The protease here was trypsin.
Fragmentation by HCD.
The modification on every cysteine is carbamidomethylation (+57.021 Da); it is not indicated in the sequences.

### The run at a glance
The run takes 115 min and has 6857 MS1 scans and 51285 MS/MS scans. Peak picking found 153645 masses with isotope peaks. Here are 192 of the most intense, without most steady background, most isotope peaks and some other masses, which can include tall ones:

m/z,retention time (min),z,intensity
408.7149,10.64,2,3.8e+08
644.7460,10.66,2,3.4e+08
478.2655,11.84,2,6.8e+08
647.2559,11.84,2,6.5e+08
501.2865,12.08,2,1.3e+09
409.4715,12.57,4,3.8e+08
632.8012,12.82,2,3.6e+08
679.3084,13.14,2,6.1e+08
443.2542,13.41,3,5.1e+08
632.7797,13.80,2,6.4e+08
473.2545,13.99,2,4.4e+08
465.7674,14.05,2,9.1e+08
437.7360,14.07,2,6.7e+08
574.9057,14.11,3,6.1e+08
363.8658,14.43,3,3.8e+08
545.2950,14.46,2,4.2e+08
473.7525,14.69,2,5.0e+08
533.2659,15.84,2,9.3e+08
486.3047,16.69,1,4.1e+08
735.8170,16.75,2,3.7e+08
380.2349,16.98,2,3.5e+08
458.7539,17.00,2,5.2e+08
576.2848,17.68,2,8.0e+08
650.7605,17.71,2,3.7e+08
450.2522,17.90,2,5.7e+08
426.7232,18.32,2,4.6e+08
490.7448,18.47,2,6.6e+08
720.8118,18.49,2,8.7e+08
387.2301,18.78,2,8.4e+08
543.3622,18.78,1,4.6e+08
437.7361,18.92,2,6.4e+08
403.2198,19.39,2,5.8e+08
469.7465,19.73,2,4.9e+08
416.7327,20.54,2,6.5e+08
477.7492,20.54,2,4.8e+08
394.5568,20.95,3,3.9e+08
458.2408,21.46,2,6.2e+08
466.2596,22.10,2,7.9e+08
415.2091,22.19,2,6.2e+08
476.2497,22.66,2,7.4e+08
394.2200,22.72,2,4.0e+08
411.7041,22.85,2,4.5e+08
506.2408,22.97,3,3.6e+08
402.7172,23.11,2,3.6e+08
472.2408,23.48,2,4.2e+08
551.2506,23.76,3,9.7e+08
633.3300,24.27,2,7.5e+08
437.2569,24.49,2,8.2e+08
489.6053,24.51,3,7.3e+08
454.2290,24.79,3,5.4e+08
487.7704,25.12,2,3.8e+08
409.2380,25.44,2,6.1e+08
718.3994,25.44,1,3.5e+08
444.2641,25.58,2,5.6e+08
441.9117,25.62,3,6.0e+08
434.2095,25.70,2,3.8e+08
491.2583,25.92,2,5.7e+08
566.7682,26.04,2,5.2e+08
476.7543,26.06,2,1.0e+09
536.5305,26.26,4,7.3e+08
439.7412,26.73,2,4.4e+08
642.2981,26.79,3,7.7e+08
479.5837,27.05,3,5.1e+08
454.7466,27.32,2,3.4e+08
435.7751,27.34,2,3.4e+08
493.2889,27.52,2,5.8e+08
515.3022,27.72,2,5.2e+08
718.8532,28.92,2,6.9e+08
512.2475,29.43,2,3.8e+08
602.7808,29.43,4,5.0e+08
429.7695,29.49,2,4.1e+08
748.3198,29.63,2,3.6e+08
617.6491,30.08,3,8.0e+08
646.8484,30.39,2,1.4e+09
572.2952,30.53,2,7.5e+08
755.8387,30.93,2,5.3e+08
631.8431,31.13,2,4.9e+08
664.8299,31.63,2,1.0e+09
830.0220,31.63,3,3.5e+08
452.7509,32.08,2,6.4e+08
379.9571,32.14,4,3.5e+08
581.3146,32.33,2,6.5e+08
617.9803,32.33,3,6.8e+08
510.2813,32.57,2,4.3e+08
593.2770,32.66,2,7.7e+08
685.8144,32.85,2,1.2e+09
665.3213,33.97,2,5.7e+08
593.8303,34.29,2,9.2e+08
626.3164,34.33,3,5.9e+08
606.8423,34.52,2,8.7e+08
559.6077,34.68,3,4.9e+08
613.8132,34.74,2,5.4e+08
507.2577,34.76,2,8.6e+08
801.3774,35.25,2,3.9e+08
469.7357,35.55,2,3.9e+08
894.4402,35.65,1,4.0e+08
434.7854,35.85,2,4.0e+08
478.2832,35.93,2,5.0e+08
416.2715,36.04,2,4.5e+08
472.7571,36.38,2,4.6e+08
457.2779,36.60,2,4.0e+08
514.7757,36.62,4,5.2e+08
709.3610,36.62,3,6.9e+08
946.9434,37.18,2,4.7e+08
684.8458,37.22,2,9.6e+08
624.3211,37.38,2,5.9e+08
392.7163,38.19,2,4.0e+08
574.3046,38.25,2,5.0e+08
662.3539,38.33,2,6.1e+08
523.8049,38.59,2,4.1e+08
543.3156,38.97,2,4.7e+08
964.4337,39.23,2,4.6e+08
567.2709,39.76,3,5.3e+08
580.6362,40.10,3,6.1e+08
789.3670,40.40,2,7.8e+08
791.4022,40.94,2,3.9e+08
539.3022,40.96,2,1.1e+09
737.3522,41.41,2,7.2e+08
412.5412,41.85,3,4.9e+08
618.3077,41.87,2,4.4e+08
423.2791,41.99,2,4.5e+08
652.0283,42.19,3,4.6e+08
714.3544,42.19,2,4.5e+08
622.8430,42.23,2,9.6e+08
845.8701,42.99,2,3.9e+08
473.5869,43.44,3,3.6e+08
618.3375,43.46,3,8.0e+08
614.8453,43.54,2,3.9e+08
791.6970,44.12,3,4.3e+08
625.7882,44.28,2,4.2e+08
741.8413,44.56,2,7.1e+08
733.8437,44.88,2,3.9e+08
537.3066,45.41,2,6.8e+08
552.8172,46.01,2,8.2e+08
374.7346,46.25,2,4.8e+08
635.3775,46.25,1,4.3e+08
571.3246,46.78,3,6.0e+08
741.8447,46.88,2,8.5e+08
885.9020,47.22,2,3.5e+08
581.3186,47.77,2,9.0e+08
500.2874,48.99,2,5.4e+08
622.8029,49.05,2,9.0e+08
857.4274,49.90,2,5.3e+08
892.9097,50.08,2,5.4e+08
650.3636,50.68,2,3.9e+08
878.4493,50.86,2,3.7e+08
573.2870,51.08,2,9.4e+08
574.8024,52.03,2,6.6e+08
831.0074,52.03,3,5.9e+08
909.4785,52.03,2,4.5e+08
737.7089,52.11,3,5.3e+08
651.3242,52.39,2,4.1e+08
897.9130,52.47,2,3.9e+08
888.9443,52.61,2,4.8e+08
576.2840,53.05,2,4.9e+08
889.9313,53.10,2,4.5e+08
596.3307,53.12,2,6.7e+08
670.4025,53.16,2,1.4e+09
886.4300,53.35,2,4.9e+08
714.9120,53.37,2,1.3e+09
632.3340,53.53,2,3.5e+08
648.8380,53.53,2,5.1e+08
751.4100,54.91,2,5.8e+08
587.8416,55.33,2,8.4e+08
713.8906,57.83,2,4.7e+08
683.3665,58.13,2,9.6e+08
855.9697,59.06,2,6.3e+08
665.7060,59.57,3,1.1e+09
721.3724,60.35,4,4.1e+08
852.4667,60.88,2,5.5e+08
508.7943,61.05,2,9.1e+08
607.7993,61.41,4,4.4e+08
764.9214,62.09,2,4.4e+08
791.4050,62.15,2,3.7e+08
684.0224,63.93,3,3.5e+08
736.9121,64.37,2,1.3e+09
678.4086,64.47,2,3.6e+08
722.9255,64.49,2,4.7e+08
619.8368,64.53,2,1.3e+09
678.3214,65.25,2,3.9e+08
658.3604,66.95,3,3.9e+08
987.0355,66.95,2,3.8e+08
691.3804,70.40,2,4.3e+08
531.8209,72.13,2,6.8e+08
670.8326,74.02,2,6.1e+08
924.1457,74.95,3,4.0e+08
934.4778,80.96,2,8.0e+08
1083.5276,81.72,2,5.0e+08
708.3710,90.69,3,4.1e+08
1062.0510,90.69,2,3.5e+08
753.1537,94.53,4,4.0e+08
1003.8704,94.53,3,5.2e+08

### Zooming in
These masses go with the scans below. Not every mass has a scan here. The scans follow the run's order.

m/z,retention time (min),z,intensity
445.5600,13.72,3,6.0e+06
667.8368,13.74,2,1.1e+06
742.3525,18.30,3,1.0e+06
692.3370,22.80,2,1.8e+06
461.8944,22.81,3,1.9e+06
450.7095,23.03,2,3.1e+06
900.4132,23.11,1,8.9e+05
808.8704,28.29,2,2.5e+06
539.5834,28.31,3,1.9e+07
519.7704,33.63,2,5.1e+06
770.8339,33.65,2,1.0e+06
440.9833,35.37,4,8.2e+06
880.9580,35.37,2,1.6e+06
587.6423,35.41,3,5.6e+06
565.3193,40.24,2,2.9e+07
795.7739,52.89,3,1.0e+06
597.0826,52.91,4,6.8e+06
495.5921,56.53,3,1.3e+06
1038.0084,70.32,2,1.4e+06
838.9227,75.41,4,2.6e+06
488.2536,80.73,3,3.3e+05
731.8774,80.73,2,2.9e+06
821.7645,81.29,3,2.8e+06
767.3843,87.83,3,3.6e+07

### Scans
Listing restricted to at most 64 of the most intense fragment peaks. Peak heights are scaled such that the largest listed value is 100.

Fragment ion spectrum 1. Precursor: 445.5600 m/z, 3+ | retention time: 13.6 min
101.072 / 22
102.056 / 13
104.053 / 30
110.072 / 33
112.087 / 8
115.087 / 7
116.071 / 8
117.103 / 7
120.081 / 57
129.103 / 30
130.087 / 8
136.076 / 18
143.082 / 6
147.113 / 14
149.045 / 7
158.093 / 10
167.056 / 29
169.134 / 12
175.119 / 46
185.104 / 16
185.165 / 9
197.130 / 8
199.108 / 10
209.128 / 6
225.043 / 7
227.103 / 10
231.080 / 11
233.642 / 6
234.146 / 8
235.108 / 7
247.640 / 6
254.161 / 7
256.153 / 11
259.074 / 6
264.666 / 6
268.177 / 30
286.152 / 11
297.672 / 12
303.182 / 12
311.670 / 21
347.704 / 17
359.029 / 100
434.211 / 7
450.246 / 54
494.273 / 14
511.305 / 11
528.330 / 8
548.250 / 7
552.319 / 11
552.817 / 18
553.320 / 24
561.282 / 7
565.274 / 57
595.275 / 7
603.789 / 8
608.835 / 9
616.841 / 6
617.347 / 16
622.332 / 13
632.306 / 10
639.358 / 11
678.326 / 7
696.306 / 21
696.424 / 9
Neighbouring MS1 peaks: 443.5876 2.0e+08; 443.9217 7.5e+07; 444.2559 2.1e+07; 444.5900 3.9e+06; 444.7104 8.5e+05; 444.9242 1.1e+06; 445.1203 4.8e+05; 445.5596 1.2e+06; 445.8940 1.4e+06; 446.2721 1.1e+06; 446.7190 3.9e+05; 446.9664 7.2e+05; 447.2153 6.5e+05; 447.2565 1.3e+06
Assignments:
- y1, 175.119
- y3, 450.246
- y4, 565.274
- y9^2, 603.789
- b4, 511.305
- b4^2, 256.153
- b5, 639.358
- y1-NH3, 158.093
- y2-NH3, 286.152
- y4-NH3, 548.250
- y9-NH3^2, 595.275
- b2-NH3, 268.177
- b4-NH3, 494.273
- b4-NH3^2, 247.640
- b5-NH3, 622.332
- b5-NH3^2, 311.670
- b7-H2O^2, 434.211
- int PE-CO, 199.108
- int PE, 227.103
- int RP, 254.161
- imm(Q), 101.072
- imm(E), 102.056
- imm(M), 104.053
- imm(R-NH3), 112.087
- imm(F), 120.081
Assignment: KRPEQMDFQR
Chance of being right: 99%

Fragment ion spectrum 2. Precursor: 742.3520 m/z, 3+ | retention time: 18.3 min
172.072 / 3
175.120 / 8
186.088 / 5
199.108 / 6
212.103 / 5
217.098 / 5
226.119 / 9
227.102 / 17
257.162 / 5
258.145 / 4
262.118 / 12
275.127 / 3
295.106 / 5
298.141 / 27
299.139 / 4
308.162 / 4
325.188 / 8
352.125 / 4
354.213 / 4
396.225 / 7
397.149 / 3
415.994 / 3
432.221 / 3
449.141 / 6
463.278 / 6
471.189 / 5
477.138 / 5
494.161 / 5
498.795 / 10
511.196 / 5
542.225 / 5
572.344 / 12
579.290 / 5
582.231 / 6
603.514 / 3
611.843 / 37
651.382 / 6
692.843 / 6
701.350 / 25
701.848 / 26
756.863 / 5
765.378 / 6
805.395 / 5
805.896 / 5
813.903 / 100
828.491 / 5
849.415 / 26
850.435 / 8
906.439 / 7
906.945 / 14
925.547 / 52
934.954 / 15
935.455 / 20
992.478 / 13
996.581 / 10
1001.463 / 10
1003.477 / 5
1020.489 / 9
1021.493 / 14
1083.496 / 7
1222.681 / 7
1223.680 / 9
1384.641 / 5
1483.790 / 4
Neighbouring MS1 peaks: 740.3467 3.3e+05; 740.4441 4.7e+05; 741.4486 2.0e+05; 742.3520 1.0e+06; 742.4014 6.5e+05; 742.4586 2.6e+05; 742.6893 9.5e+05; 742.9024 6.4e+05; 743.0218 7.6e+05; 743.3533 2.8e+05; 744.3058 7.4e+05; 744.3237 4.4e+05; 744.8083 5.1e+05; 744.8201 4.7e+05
Assignments:
- y1, 175.120
- y3, 432.221
- y8, 1001.463
- y9^2, 579.290
- y11^2, 701.350
- y12^2, 765.378
- y13^2, 813.903
- y14^2, 849.415
- y15^2, 906.439
- y16^2, 934.954
- y18^2, 1020.489
- b2, 186.088
- y11-NH3, 1384.641
- y11-NH3^2, 692.843
- y12-NH3^2, 756.863
- y13-NH3^2, 805.395
- b5-NH3, 397.149
- b6-NH3, 511.196
- b7-NH3, 582.231
- y11^2 M+1, 701.848
- y13-NH3^2 M+1, 805.896
- y15^2 M+1, 906.945
- y16^2 M+1, 935.455
Assignment: ANGNGNAPQPFRPQQSEQER
Chance of being right: 99%

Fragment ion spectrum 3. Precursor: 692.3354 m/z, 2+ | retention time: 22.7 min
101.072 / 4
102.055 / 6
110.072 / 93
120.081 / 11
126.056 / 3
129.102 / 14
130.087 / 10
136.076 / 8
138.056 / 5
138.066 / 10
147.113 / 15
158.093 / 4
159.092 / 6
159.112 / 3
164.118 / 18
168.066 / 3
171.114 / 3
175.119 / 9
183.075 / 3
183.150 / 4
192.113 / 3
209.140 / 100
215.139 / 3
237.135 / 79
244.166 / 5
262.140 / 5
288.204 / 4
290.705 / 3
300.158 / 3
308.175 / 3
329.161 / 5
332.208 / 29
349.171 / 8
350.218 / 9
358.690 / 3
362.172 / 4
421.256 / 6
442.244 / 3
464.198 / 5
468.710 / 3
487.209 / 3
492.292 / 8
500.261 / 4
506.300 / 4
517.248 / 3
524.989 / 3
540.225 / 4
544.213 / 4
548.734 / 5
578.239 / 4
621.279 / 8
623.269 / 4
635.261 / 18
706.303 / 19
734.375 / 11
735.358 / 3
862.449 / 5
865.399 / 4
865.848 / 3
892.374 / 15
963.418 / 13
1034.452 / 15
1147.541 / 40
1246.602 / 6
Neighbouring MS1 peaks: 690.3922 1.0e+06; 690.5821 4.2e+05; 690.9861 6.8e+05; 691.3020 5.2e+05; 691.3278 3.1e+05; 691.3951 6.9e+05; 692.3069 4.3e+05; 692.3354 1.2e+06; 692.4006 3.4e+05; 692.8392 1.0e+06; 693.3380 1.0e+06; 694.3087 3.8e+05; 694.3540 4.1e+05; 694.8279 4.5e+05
Assignments:
- y1, 147.113
- y2, 262.140
- y3, 349.171
- y4, 464.198
- y5, 578.239
- y6, 635.261
- y7, 706.303
- y8, 892.374
- y9, 963.418
- y10, 1034.452
- y11, 1147.541
- y12, 1246.602
- b2, 237.135
- b3, 350.218
- b4, 421.256
- b5, 492.292
- y1-H2O, 129.102
- y1-NH3, 130.087
- b3-H2O, 332.208
- a2, 209.140
- int AAW, 329.161
- int IAAW, 442.244
- imm(H), 110.072
- imm(W), 159.092
Assignment: HVIAAWAGNDSDK
Chance of being right: 99%

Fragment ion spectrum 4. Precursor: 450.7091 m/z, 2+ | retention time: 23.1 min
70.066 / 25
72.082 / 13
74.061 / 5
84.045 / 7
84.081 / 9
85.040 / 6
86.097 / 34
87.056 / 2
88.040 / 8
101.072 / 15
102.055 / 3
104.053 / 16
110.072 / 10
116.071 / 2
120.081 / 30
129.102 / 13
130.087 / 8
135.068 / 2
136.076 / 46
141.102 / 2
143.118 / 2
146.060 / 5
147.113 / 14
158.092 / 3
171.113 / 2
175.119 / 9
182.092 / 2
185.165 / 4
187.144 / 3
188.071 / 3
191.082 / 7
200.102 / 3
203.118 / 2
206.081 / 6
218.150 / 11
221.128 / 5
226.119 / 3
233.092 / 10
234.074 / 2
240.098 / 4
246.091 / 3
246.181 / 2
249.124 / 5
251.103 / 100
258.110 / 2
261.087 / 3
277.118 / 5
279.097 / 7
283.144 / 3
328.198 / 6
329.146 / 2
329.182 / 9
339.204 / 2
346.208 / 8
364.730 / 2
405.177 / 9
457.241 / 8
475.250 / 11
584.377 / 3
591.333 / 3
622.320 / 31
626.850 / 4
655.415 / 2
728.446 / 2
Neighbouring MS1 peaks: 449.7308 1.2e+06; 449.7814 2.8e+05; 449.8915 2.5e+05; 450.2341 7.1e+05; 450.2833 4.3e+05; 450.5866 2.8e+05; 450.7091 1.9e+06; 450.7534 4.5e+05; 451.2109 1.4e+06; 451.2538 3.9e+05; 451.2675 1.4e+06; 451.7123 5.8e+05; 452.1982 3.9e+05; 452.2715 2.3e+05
Assignments:
- y1, 147.113
- y2, 218.150
- y3, 346.208
- y4, 475.250
- y5, 622.320
- b2, 279.097
- y1-H2O, 129.102
- y1-NH3, 130.087
- y3-H2O, 328.198
- y3-NH3, 329.182
- y4-H2O, 457.241
- b2-H2O, 261.087
- a1, 88.040
- a2, 251.103
- int QA, 200.102
- int EQ-H2O, 240.098
- int FE-CO, 249.124
- int EQ, 258.110
- int FE, 277.118
- int EQA, 329.146
- int FEQ, 405.177
- imm(E-H2O), 84.045
- imm(K-NH3), 84.081
- imm(Q), 101.072
- imm(E), 102.055
- imm(F), 120.081
- imm(Y), 136.076
Assignment: DYFEQAK
Chance of being right: 99%

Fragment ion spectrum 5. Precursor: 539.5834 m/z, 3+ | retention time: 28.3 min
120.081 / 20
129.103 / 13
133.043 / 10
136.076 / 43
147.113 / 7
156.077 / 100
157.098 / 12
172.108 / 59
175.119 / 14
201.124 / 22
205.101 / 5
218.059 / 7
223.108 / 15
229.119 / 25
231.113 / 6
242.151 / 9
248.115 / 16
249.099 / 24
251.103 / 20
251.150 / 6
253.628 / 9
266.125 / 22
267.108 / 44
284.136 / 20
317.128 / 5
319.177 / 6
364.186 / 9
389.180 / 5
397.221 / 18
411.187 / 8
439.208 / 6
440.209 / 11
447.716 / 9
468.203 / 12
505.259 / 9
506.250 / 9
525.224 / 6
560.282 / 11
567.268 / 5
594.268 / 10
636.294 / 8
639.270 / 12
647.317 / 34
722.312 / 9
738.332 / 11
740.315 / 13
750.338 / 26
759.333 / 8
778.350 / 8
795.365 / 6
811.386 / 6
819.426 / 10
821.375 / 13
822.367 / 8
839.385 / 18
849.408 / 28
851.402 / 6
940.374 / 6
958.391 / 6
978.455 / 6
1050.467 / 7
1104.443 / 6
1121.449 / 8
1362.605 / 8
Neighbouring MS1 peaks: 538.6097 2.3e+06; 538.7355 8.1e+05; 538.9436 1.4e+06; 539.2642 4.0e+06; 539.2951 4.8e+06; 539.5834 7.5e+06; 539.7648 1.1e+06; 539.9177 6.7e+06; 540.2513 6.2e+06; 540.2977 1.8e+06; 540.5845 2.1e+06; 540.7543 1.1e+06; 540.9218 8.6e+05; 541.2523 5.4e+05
Assignments:
- y1, 156.077
- y2, 284.136
- y3, 397.221
- y4, 560.282
- y5, 647.317
- y6, 778.350
- y7^2, 440.209
- y9, 1050.467
- y10^2, 594.268
- y13^2, 759.333
- b2, 157.098
- b3, 317.128
- b5, 567.268
- b7, 738.332
- b8, 839.385
- y2-H2O, 266.125
- y2-NH3, 267.108
- y12-NH3^2, 722.312
- y13-H2O^2, 750.338
- b8-H2O, 821.375
- b8-NH3, 822.367
- b8-H2O^2, 411.187
- a2, 129.103
- a8, 811.386
- int GC, 218.059
- int SY-CO, 223.108
- int IQ, 242.151
- int SY, 251.103
- int LH, 251.150
- int SYI, 364.186
- int GCLH, 468.203
- imm(C(cam)), 133.043
- imm(Y), 136.076
Assignment: VGCLHGNTMSYIQH
Chance of being right: 99%

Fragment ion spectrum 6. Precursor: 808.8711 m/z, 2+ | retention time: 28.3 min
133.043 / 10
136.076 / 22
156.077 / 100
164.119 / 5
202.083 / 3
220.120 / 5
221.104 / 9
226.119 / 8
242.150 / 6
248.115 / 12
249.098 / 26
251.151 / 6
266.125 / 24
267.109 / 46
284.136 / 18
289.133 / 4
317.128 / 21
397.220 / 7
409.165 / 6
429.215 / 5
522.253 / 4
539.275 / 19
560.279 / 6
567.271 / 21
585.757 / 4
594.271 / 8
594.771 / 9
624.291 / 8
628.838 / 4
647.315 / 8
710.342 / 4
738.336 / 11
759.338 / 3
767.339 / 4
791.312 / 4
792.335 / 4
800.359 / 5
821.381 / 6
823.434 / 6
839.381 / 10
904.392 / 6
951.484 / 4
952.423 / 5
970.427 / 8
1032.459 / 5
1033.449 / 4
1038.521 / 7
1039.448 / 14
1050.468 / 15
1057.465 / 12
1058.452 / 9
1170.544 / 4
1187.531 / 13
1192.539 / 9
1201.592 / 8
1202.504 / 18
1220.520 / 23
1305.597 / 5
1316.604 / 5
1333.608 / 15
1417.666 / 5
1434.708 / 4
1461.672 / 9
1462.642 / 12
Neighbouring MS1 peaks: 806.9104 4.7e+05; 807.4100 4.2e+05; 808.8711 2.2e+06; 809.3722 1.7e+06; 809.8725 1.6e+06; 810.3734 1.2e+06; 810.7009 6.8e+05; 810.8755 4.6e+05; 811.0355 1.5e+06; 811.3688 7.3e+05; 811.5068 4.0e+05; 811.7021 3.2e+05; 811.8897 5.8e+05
The same neutral mass as scan 5, at another charge and at about the same time. Shared peaks include that scan's y1, y2, y3, y4, y5, y9, y10^2 and y13^2.
Assignments:
- y1, 156.077
- y2, 284.136
- y3, 397.220
- y4, 560.279
- y5, 647.315
- y9, 1050.468
- y10, 1187.531
- y10^2, 594.271
- y13^2, 759.338
- b3, 317.128
- b5, 567.271
- b6, 624.291
- b7, 738.336
- b8, 839.381
- b9, 970.427
- b10, 1057.465
- b11, 1220.520
- b12, 1333.608
- b13, 1461.672
- y2-H2O, 266.125
- y2-NH3, 267.109
- y9-H2O, 1032.459
- y9-NH3, 1033.449
- y10-NH3^2, 585.757
- b8-H2O, 821.381
- b9-H2O, 952.423
- b10-H2O, 1039.448
- b11-H2O, 1202.504
- a3, 289.133
- a5, 539.275
- a7, 710.342
- prec-NH3^2, 800.359
- int IQ, 242.150
- int LH, 251.151
- imm(C(cam)), 133.043
- imm(Y), 136.076
- y10^2 M+1, 594.771
Assignment: VGCLHGNTMSYIQH
Chance of being right: 99%

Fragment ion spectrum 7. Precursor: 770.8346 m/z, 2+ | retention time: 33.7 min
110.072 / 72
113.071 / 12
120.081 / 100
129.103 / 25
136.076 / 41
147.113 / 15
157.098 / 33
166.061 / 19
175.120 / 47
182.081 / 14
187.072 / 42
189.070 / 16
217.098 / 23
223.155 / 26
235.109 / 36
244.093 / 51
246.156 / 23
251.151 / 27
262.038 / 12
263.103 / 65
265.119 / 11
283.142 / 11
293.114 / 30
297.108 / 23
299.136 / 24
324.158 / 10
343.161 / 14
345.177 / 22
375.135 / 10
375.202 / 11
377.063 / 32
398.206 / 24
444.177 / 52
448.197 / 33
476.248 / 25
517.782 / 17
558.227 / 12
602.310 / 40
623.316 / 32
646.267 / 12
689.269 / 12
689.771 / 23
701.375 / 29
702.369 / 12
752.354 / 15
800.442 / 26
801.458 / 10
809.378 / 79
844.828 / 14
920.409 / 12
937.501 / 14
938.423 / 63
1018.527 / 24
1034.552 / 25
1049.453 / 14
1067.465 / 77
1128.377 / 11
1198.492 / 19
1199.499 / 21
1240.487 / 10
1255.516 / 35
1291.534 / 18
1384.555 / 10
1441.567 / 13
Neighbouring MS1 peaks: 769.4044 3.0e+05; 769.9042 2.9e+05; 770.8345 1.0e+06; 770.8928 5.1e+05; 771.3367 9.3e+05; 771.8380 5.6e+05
Assignments:
- y1, 175.120
- y2, 246.156
- y3, 375.202
- y4, 476.248
- y5, 623.316
- y6, 752.354
- y7, 809.378
- y8, 938.423
- y9, 1067.465
- y10, 1198.492
- y11, 1255.516
- y12, 1384.555
- y13, 1441.567
- b2, 157.098
- b4, 343.161
- y8-H2O, 920.409
- y9-H2O, 1049.453
- a2, 129.103
- int GEG, 244.093
- int GEGM, 375.135
- imm(F), 120.081
- y10 M+1, 1199.499
Assignment: VGEGMEEGEFTEAR
Chance of being right: 99%

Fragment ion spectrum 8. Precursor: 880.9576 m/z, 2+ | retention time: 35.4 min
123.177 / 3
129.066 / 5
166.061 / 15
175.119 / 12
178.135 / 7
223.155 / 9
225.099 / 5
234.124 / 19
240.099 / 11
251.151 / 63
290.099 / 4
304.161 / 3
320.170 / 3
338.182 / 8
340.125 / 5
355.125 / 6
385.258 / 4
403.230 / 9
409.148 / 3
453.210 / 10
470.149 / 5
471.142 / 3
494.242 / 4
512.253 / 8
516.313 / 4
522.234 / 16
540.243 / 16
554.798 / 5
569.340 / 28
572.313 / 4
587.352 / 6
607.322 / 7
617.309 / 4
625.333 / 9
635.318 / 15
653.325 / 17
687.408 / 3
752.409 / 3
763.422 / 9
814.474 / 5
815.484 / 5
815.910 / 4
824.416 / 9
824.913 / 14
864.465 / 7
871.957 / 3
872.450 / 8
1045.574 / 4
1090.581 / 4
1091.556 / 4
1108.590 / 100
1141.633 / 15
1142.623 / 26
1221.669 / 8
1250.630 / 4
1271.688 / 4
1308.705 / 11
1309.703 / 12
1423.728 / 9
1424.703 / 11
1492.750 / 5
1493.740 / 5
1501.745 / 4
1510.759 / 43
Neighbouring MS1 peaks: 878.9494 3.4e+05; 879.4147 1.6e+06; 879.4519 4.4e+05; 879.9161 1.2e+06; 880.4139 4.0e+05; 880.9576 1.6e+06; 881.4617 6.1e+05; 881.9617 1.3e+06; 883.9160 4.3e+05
Assignments:
- y1, 175.119
- y3, 385.258
- y5, 569.340
- y7, 763.422
- y8, 864.465
- y10, 1108.590
- y10^2, 554.798
- y11, 1221.669
- y12, 1308.705
- y13, 1423.728
- y14, 1510.759
- y15^2, 824.416
- b2, 251.151
- b3, 338.182
- b4, 453.210
- b5, 540.243
- b6, 653.325
- y10-H2O, 1090.581
- y10-NH3, 1091.556
- y14-H2O, 1492.750
- y14-NH3, 1493.740
- y15-NH3^2, 815.910
- b3-H2O, 320.170
- b5-H2O, 522.234
- b6-H2O, 635.318
- a2, 223.155
- a6, 625.333
- prec-H2O^2, 871.957
- prec-NH3^2, 872.450
- int HS, 225.099
- int SDS, 290.099
- int HSD, 340.125
- y15^2 M+1, 824.913
- y12 M+1, 1309.703
Assignment: LHSDSLPFTGHPSPLR
Chance of being right: 99%
Looks chimeric with: EQDDEPTEQVAIVER, 2+, precursor 879.41. Ions: y2 304.161, y3 403.230, y4 516.313, y5 587.352, y7 814.474

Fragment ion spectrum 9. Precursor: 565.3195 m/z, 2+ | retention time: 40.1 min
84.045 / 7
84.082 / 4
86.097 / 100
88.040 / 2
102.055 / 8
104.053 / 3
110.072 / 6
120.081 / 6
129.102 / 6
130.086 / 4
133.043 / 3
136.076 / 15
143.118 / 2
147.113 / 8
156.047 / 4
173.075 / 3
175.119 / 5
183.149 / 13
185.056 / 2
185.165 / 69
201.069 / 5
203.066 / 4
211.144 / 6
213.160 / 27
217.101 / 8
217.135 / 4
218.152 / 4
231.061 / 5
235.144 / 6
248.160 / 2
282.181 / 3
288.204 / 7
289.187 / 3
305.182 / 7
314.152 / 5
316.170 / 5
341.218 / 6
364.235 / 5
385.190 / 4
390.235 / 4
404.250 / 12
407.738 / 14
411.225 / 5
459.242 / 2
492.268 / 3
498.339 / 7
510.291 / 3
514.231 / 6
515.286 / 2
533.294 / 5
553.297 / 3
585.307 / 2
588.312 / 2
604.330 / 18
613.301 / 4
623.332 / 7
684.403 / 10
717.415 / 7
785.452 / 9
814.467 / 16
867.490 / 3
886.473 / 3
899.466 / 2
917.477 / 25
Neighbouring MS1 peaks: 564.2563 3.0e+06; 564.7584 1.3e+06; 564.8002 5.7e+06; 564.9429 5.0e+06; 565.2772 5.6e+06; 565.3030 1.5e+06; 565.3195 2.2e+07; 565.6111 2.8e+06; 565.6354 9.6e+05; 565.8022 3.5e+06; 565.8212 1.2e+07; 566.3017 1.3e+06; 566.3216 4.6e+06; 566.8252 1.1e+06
Assignments:
- y1, 147.113
- y5, 604.330
- y6, 717.415
- y7, 814.467
- y7^2, 407.738
- y1-H2O, 129.102
- y1-NH3, 130.086
- b2-NH3, 185.056
- imm(E-H2O), 84.045
- imm(K-NH3), 84.082
- imm(L/I), 86.097
- imm(E), 102.055
Assignment: SNLPLTEINK picked at isotope +1
Chance of being right: 40%
Next best: YVNLGIEPPK (15%)
More than one peptide fits the precursor and some of the fragments.
Looks chimeric with: LLHMAGIEDCYTAAK, 3+, precursor 564.94. Ions: y2 218.152, y3 289.187, b3 364.235, y4 390.235, y5 553.297, b6 623.332

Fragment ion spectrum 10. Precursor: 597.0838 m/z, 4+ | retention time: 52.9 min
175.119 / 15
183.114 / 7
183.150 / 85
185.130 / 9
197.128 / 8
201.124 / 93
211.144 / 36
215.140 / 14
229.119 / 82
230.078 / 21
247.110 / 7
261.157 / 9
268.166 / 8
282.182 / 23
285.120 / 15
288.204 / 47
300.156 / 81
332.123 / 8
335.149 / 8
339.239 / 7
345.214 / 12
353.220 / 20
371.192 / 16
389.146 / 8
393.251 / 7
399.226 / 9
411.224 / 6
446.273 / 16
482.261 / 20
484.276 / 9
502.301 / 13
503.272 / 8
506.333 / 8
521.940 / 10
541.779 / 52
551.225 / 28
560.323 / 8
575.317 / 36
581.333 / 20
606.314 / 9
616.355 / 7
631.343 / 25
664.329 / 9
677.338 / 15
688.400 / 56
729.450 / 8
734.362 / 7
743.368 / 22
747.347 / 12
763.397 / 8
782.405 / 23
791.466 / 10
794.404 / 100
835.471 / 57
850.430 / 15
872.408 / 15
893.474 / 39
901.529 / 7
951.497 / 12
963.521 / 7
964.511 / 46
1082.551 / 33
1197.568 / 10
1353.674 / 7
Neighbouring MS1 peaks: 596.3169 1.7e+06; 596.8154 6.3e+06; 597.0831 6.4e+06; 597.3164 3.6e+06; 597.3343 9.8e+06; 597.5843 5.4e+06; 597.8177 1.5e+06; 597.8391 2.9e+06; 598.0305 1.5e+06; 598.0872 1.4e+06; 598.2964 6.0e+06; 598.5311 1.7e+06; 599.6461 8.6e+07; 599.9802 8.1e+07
Assignments:
- y5, 606.314
- y6, 743.368
- y7, 872.408
- y9, 1082.551
- y9^2, 541.779
- y10, 1197.568
- y12, 1353.674
- y12^2, 677.338
- y14^2, 782.405
- y14^3, 521.940
- b2, 211.144
- b3, 282.182
- b4, 353.220
- b6, 581.333
- y17-H2O^2, 951.497
- a2, 183.150
- int PIG, 268.166
- int AID, 300.156
- int LKP, 339.239
- int AAID, 371.192
- int PIGVD, 482.261
Assignment: PIAAIDLKPIGVDPLEHQETTK
Chance of being right: 99%

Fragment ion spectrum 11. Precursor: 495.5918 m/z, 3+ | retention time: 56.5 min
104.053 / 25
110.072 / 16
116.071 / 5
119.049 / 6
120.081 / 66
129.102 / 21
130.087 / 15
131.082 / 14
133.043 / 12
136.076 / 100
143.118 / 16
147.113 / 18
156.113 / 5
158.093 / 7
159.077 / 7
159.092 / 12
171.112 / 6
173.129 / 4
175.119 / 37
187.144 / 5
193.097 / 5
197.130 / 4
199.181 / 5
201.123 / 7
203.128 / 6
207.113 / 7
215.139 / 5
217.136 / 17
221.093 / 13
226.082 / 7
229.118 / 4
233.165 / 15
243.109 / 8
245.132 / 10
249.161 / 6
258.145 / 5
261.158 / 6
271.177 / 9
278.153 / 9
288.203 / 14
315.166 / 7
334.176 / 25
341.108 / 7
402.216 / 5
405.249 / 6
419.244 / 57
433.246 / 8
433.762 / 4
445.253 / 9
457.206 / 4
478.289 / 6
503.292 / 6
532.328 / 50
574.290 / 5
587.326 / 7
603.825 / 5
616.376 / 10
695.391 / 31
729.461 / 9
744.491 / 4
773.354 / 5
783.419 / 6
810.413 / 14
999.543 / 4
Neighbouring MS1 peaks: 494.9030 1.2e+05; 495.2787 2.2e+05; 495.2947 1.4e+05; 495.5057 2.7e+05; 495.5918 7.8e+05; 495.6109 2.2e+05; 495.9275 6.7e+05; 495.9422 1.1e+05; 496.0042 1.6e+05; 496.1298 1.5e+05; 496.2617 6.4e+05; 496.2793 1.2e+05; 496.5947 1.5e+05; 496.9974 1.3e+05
Assignments:
- y1, 175.119
- y2, 288.203
- y3, 419.244
- y4, 532.328
- y5, 695.391
- y6, 810.413
- b2, 221.093
- b3, 334.176
- b4, 433.246
- y1-NH3, 158.093
- y2-NH3, 271.177
- y3-NH3, 402.216
- b7-NH3, 773.354
- a2, 193.097
- a4, 405.249
- int GI-CO, 143.118
- int GI, 171.112
- int IM-CO, 217.136
- int NQ, 243.109
- int IM, 245.132
- int VNQD, 457.206
- imm(M), 104.053
- imm(Y), 136.076
Assignment: YGIVNQDYIMLR
Chance of being right: 99%

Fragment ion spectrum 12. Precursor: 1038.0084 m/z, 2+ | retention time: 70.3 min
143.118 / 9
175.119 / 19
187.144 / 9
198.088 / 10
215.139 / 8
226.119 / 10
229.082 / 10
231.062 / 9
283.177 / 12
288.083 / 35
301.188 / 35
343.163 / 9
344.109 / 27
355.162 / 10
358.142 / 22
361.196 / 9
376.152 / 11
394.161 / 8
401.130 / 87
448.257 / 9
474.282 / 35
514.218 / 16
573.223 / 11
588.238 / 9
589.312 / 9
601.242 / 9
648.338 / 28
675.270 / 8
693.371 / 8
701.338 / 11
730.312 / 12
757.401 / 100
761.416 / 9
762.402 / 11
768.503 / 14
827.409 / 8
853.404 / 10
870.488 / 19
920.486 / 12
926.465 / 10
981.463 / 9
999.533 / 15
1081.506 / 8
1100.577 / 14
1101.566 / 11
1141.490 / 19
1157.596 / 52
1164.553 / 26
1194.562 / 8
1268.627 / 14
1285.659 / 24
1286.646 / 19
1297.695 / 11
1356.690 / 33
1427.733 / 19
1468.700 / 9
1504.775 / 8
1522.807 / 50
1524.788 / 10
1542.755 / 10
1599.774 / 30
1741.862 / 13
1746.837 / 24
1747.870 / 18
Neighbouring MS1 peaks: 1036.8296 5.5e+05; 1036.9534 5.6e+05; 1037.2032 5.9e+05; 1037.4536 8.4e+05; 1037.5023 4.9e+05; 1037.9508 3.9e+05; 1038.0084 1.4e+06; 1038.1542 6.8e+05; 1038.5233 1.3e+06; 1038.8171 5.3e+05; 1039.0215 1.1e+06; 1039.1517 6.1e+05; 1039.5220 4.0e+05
Assignments:
- y1, 175.119
- y2, 361.196
- y3, 474.282
- y4, 589.312
- y6, 757.401
- y7, 870.488
- y8, 999.533
- y9, 1100.577
- y10, 1157.596
- y11, 1285.659
- y12, 1356.690
- y13, 1427.733
- y14, 1542.755
- y15, 1599.774
- y16, 1746.837
- y11-NH3, 1268.627
- b3-H2O, 198.088
- b8-H2O, 701.338
- b16-H2O, 1468.700
Assignment: GTGIFGDAAQGTEIPADIWR
Chance of being right: 90%
Looks chimeric with: SCGTACEPTCQNPNPQVCTLQCILNVCQCSQGFVR, 4+, precursor 1036.70. Ions: y6 693.371, y7 853.404, y8 981.463, y9 1141.490

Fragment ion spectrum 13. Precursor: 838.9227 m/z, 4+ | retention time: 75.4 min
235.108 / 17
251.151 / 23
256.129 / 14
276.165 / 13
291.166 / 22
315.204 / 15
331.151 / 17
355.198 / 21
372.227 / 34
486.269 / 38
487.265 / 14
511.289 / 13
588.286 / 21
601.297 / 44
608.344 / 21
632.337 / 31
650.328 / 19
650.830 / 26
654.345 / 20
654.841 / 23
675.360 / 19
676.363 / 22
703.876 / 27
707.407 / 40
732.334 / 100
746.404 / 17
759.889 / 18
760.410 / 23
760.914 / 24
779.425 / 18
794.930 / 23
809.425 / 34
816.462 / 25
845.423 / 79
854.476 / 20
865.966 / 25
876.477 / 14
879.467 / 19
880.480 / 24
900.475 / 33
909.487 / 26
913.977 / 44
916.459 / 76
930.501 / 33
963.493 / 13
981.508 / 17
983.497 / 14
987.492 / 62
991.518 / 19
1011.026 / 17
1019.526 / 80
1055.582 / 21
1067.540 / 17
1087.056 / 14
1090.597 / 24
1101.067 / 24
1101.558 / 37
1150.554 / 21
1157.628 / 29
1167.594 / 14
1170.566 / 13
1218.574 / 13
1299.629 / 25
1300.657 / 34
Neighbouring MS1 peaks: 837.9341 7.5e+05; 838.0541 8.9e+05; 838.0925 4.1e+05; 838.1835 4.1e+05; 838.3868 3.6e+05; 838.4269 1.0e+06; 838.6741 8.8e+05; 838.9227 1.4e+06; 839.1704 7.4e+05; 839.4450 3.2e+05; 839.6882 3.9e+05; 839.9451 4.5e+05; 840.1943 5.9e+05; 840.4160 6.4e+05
Assignments:
- y3, 315.204
- y4, 372.227
- y5, 486.269
- y6, 601.297
- y7, 732.334
- y8, 845.423
- y9, 916.459
- y10, 987.492
- y11, 1150.554
- b7, 809.425
- b8, 880.480
- b9, 981.508
- b14^2, 759.889
- b16^2, 865.966
- b17^2, 909.487
- b19^2, 1019.526
- b20^2, 1101.067
- y4-NH3, 355.198
- b3-H2O, 331.151
- b9-H2O, 963.493
- b17-H2O^2, 900.475
- b19-NH3^2, 1011.026
- int YA, 235.108
- int HL, 251.151
Assignment: NPHLFTVATLTGHEVLSYGYYAAIMDNGPAK picked at isotope +2
Chance of being right: 99%

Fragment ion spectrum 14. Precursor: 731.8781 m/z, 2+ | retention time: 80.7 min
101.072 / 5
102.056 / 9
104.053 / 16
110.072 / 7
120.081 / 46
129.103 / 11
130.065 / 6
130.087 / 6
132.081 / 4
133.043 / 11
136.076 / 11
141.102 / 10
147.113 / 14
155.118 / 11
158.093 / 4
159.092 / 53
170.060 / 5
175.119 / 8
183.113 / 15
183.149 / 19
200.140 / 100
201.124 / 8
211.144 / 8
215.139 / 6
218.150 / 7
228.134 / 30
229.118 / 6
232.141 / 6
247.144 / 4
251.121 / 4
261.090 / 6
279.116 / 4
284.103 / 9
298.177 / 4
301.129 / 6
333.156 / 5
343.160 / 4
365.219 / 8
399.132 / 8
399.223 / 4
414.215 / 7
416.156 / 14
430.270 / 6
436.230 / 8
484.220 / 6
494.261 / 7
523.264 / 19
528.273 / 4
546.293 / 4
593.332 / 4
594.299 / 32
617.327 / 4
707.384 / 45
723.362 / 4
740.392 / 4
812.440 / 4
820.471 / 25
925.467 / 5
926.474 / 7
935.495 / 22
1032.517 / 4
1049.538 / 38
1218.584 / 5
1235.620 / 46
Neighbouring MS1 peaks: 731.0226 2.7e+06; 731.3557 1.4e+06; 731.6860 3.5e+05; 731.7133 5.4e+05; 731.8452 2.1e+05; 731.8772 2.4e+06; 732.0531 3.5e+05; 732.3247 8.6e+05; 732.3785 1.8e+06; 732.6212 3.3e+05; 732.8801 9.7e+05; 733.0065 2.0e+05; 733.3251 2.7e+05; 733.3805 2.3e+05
Assignments:
- y1, 175.119
- y2, 232.141
- y4, 436.230
- y5, 523.264
- y6, 594.299
- y7, 707.384
- y8, 820.471
- y9, 935.495
- y10, 1049.538
- y11, 1235.620
- b2, 228.134
- b3, 414.215
- y1-NH3, 158.093
- y10-NH3, 1032.517
- y11-NH3, 1218.584
- a2, 200.140
- prec-NH3^2, 723.362
- int DI-CO, 201.124
- int DI, 229.118
- int WN, 301.129
- int NDI, 343.160
- int WND, 416.156
- imm(F), 120.081
- imm(W), 159.092
Assignment: NIWNDILASGFGR
Chance of being right: 99%

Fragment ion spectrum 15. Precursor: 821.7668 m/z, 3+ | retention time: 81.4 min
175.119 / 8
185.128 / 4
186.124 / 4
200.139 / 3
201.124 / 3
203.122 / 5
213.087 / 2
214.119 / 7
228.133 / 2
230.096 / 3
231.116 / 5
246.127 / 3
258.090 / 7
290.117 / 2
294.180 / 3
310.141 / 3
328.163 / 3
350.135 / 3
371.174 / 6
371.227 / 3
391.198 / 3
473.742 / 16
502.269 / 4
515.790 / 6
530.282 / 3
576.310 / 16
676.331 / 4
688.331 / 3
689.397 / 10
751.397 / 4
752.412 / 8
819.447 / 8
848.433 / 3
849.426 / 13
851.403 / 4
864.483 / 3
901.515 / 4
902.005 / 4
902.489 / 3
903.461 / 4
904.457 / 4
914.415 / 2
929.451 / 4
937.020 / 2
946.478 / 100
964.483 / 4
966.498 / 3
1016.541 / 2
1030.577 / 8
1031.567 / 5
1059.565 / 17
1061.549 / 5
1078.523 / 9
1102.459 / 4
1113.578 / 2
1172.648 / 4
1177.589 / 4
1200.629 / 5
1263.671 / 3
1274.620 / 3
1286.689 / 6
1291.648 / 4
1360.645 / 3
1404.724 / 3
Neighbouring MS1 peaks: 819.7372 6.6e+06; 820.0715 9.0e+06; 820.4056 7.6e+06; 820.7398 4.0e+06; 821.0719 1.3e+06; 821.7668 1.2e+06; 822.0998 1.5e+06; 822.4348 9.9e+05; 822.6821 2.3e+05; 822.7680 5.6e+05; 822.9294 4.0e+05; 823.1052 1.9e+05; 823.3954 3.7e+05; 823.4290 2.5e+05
Assignments:
- y1, 175.119
- y6, 576.310
- y7, 689.397
- y8, 849.426
- y9, 946.478
- y9^2, 473.742
- y10, 1059.565
- y10^2, 530.282
- y11, 1172.648
- y12, 1286.689
- b2, 231.116
- b5, 502.269
- b7, 688.331
- b8, 851.403
- b9, 964.483
- b10, 1078.523
- b11, 1177.589
- b12, 1291.648
- b13, 1404.724
- y9-NH3, 929.451
- b4-H2O, 371.174
- b12-NH3, 1274.620
- a2, 203.122
- int AL, 185.128
- int NV-CO, 186.124
- int LN-CO, 200.139
- int NV, 214.119
- int LN, 228.133
- int PC-CO, 230.096
- int PC, 258.090
- int MSA, 290.117
- int NVN, 328.163
- int GEY, 350.135
- int YLN, 391.198
Assignment: VMSALGEYLNVNILPCIGGTSVR
Chance of being right: 99%

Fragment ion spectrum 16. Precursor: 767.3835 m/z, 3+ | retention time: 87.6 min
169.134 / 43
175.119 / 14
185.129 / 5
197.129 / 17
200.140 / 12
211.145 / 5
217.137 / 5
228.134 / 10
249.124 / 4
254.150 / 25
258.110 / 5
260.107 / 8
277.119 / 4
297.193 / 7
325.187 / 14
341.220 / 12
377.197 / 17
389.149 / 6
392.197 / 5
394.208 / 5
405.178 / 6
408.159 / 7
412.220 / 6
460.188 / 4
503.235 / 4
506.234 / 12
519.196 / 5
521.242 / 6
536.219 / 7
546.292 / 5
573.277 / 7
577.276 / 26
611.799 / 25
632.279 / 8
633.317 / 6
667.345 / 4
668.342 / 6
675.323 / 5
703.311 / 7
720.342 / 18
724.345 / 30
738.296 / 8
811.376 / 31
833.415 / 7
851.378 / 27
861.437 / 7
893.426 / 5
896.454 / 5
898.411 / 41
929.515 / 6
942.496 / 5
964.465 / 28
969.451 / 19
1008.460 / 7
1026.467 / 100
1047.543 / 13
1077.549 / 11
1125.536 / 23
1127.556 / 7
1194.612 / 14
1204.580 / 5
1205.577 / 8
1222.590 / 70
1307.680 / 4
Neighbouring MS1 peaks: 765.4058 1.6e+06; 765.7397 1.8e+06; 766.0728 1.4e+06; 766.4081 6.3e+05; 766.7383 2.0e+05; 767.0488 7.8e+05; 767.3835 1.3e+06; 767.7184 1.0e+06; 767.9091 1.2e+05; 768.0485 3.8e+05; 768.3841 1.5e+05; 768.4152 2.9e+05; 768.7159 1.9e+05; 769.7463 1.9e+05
Assignments: -
Assignment: no reliable match
Seems to contain ions of: LAMQEFMILPVGASSFAEAMR, 3+, precursor 767.05. Ions: y1 175.119, b2 185.129, y3 377.197, y5 577.276, b6 720.342, y6 724.345, y7 811.376, b7 851.378, y8 898.411, b8 964.465, y9 969.451, y10 1026.467, b9 1077.549, y11 1125.536, y12 1222.590

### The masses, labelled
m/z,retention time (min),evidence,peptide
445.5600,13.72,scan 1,KRPEQMDFQR
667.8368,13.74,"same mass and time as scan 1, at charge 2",KRPEQMDFQR
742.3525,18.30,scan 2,ANGNGNAPQPFRPQQSEQER
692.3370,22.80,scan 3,HVIAAWAGNDSDK
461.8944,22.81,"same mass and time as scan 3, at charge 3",HVIAAWAGNDSDK
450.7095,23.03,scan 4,DYFEQAK
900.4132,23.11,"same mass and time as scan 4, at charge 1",DYFEQAK
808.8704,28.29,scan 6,VGCLHGNTMSYIQH
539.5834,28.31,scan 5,VGCLHGNTMSYIQH
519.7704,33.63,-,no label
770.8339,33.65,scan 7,VGEGMEEGEFTEAR
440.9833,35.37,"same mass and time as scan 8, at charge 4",LHSDSLPFTGHPSPLR
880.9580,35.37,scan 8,LHSDSLPFTGHPSPLR
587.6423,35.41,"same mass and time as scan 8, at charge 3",LHSDSLPFTGHPSPLR
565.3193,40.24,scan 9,SNLPLTEINK picked at isotope +1 (only a guess)
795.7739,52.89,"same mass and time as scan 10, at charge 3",PIAAIDLKPIGVDPLEHQETTK
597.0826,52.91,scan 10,PIAAIDLKPIGVDPLEHQETTK
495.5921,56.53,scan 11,YGIVNQDYIMLR
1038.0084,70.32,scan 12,GTGIFGDAAQGTEIPADIWR
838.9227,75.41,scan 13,NPHLFTVATLTGHEVLSYGYYAAIMDNGPAK picked at isotope +2
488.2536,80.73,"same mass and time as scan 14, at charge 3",NIWNDILASGFGR
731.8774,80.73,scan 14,NIWNDILASGFGR
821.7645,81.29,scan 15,VMSALGEYLNVNILPCIGGTSVR
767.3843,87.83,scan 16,no label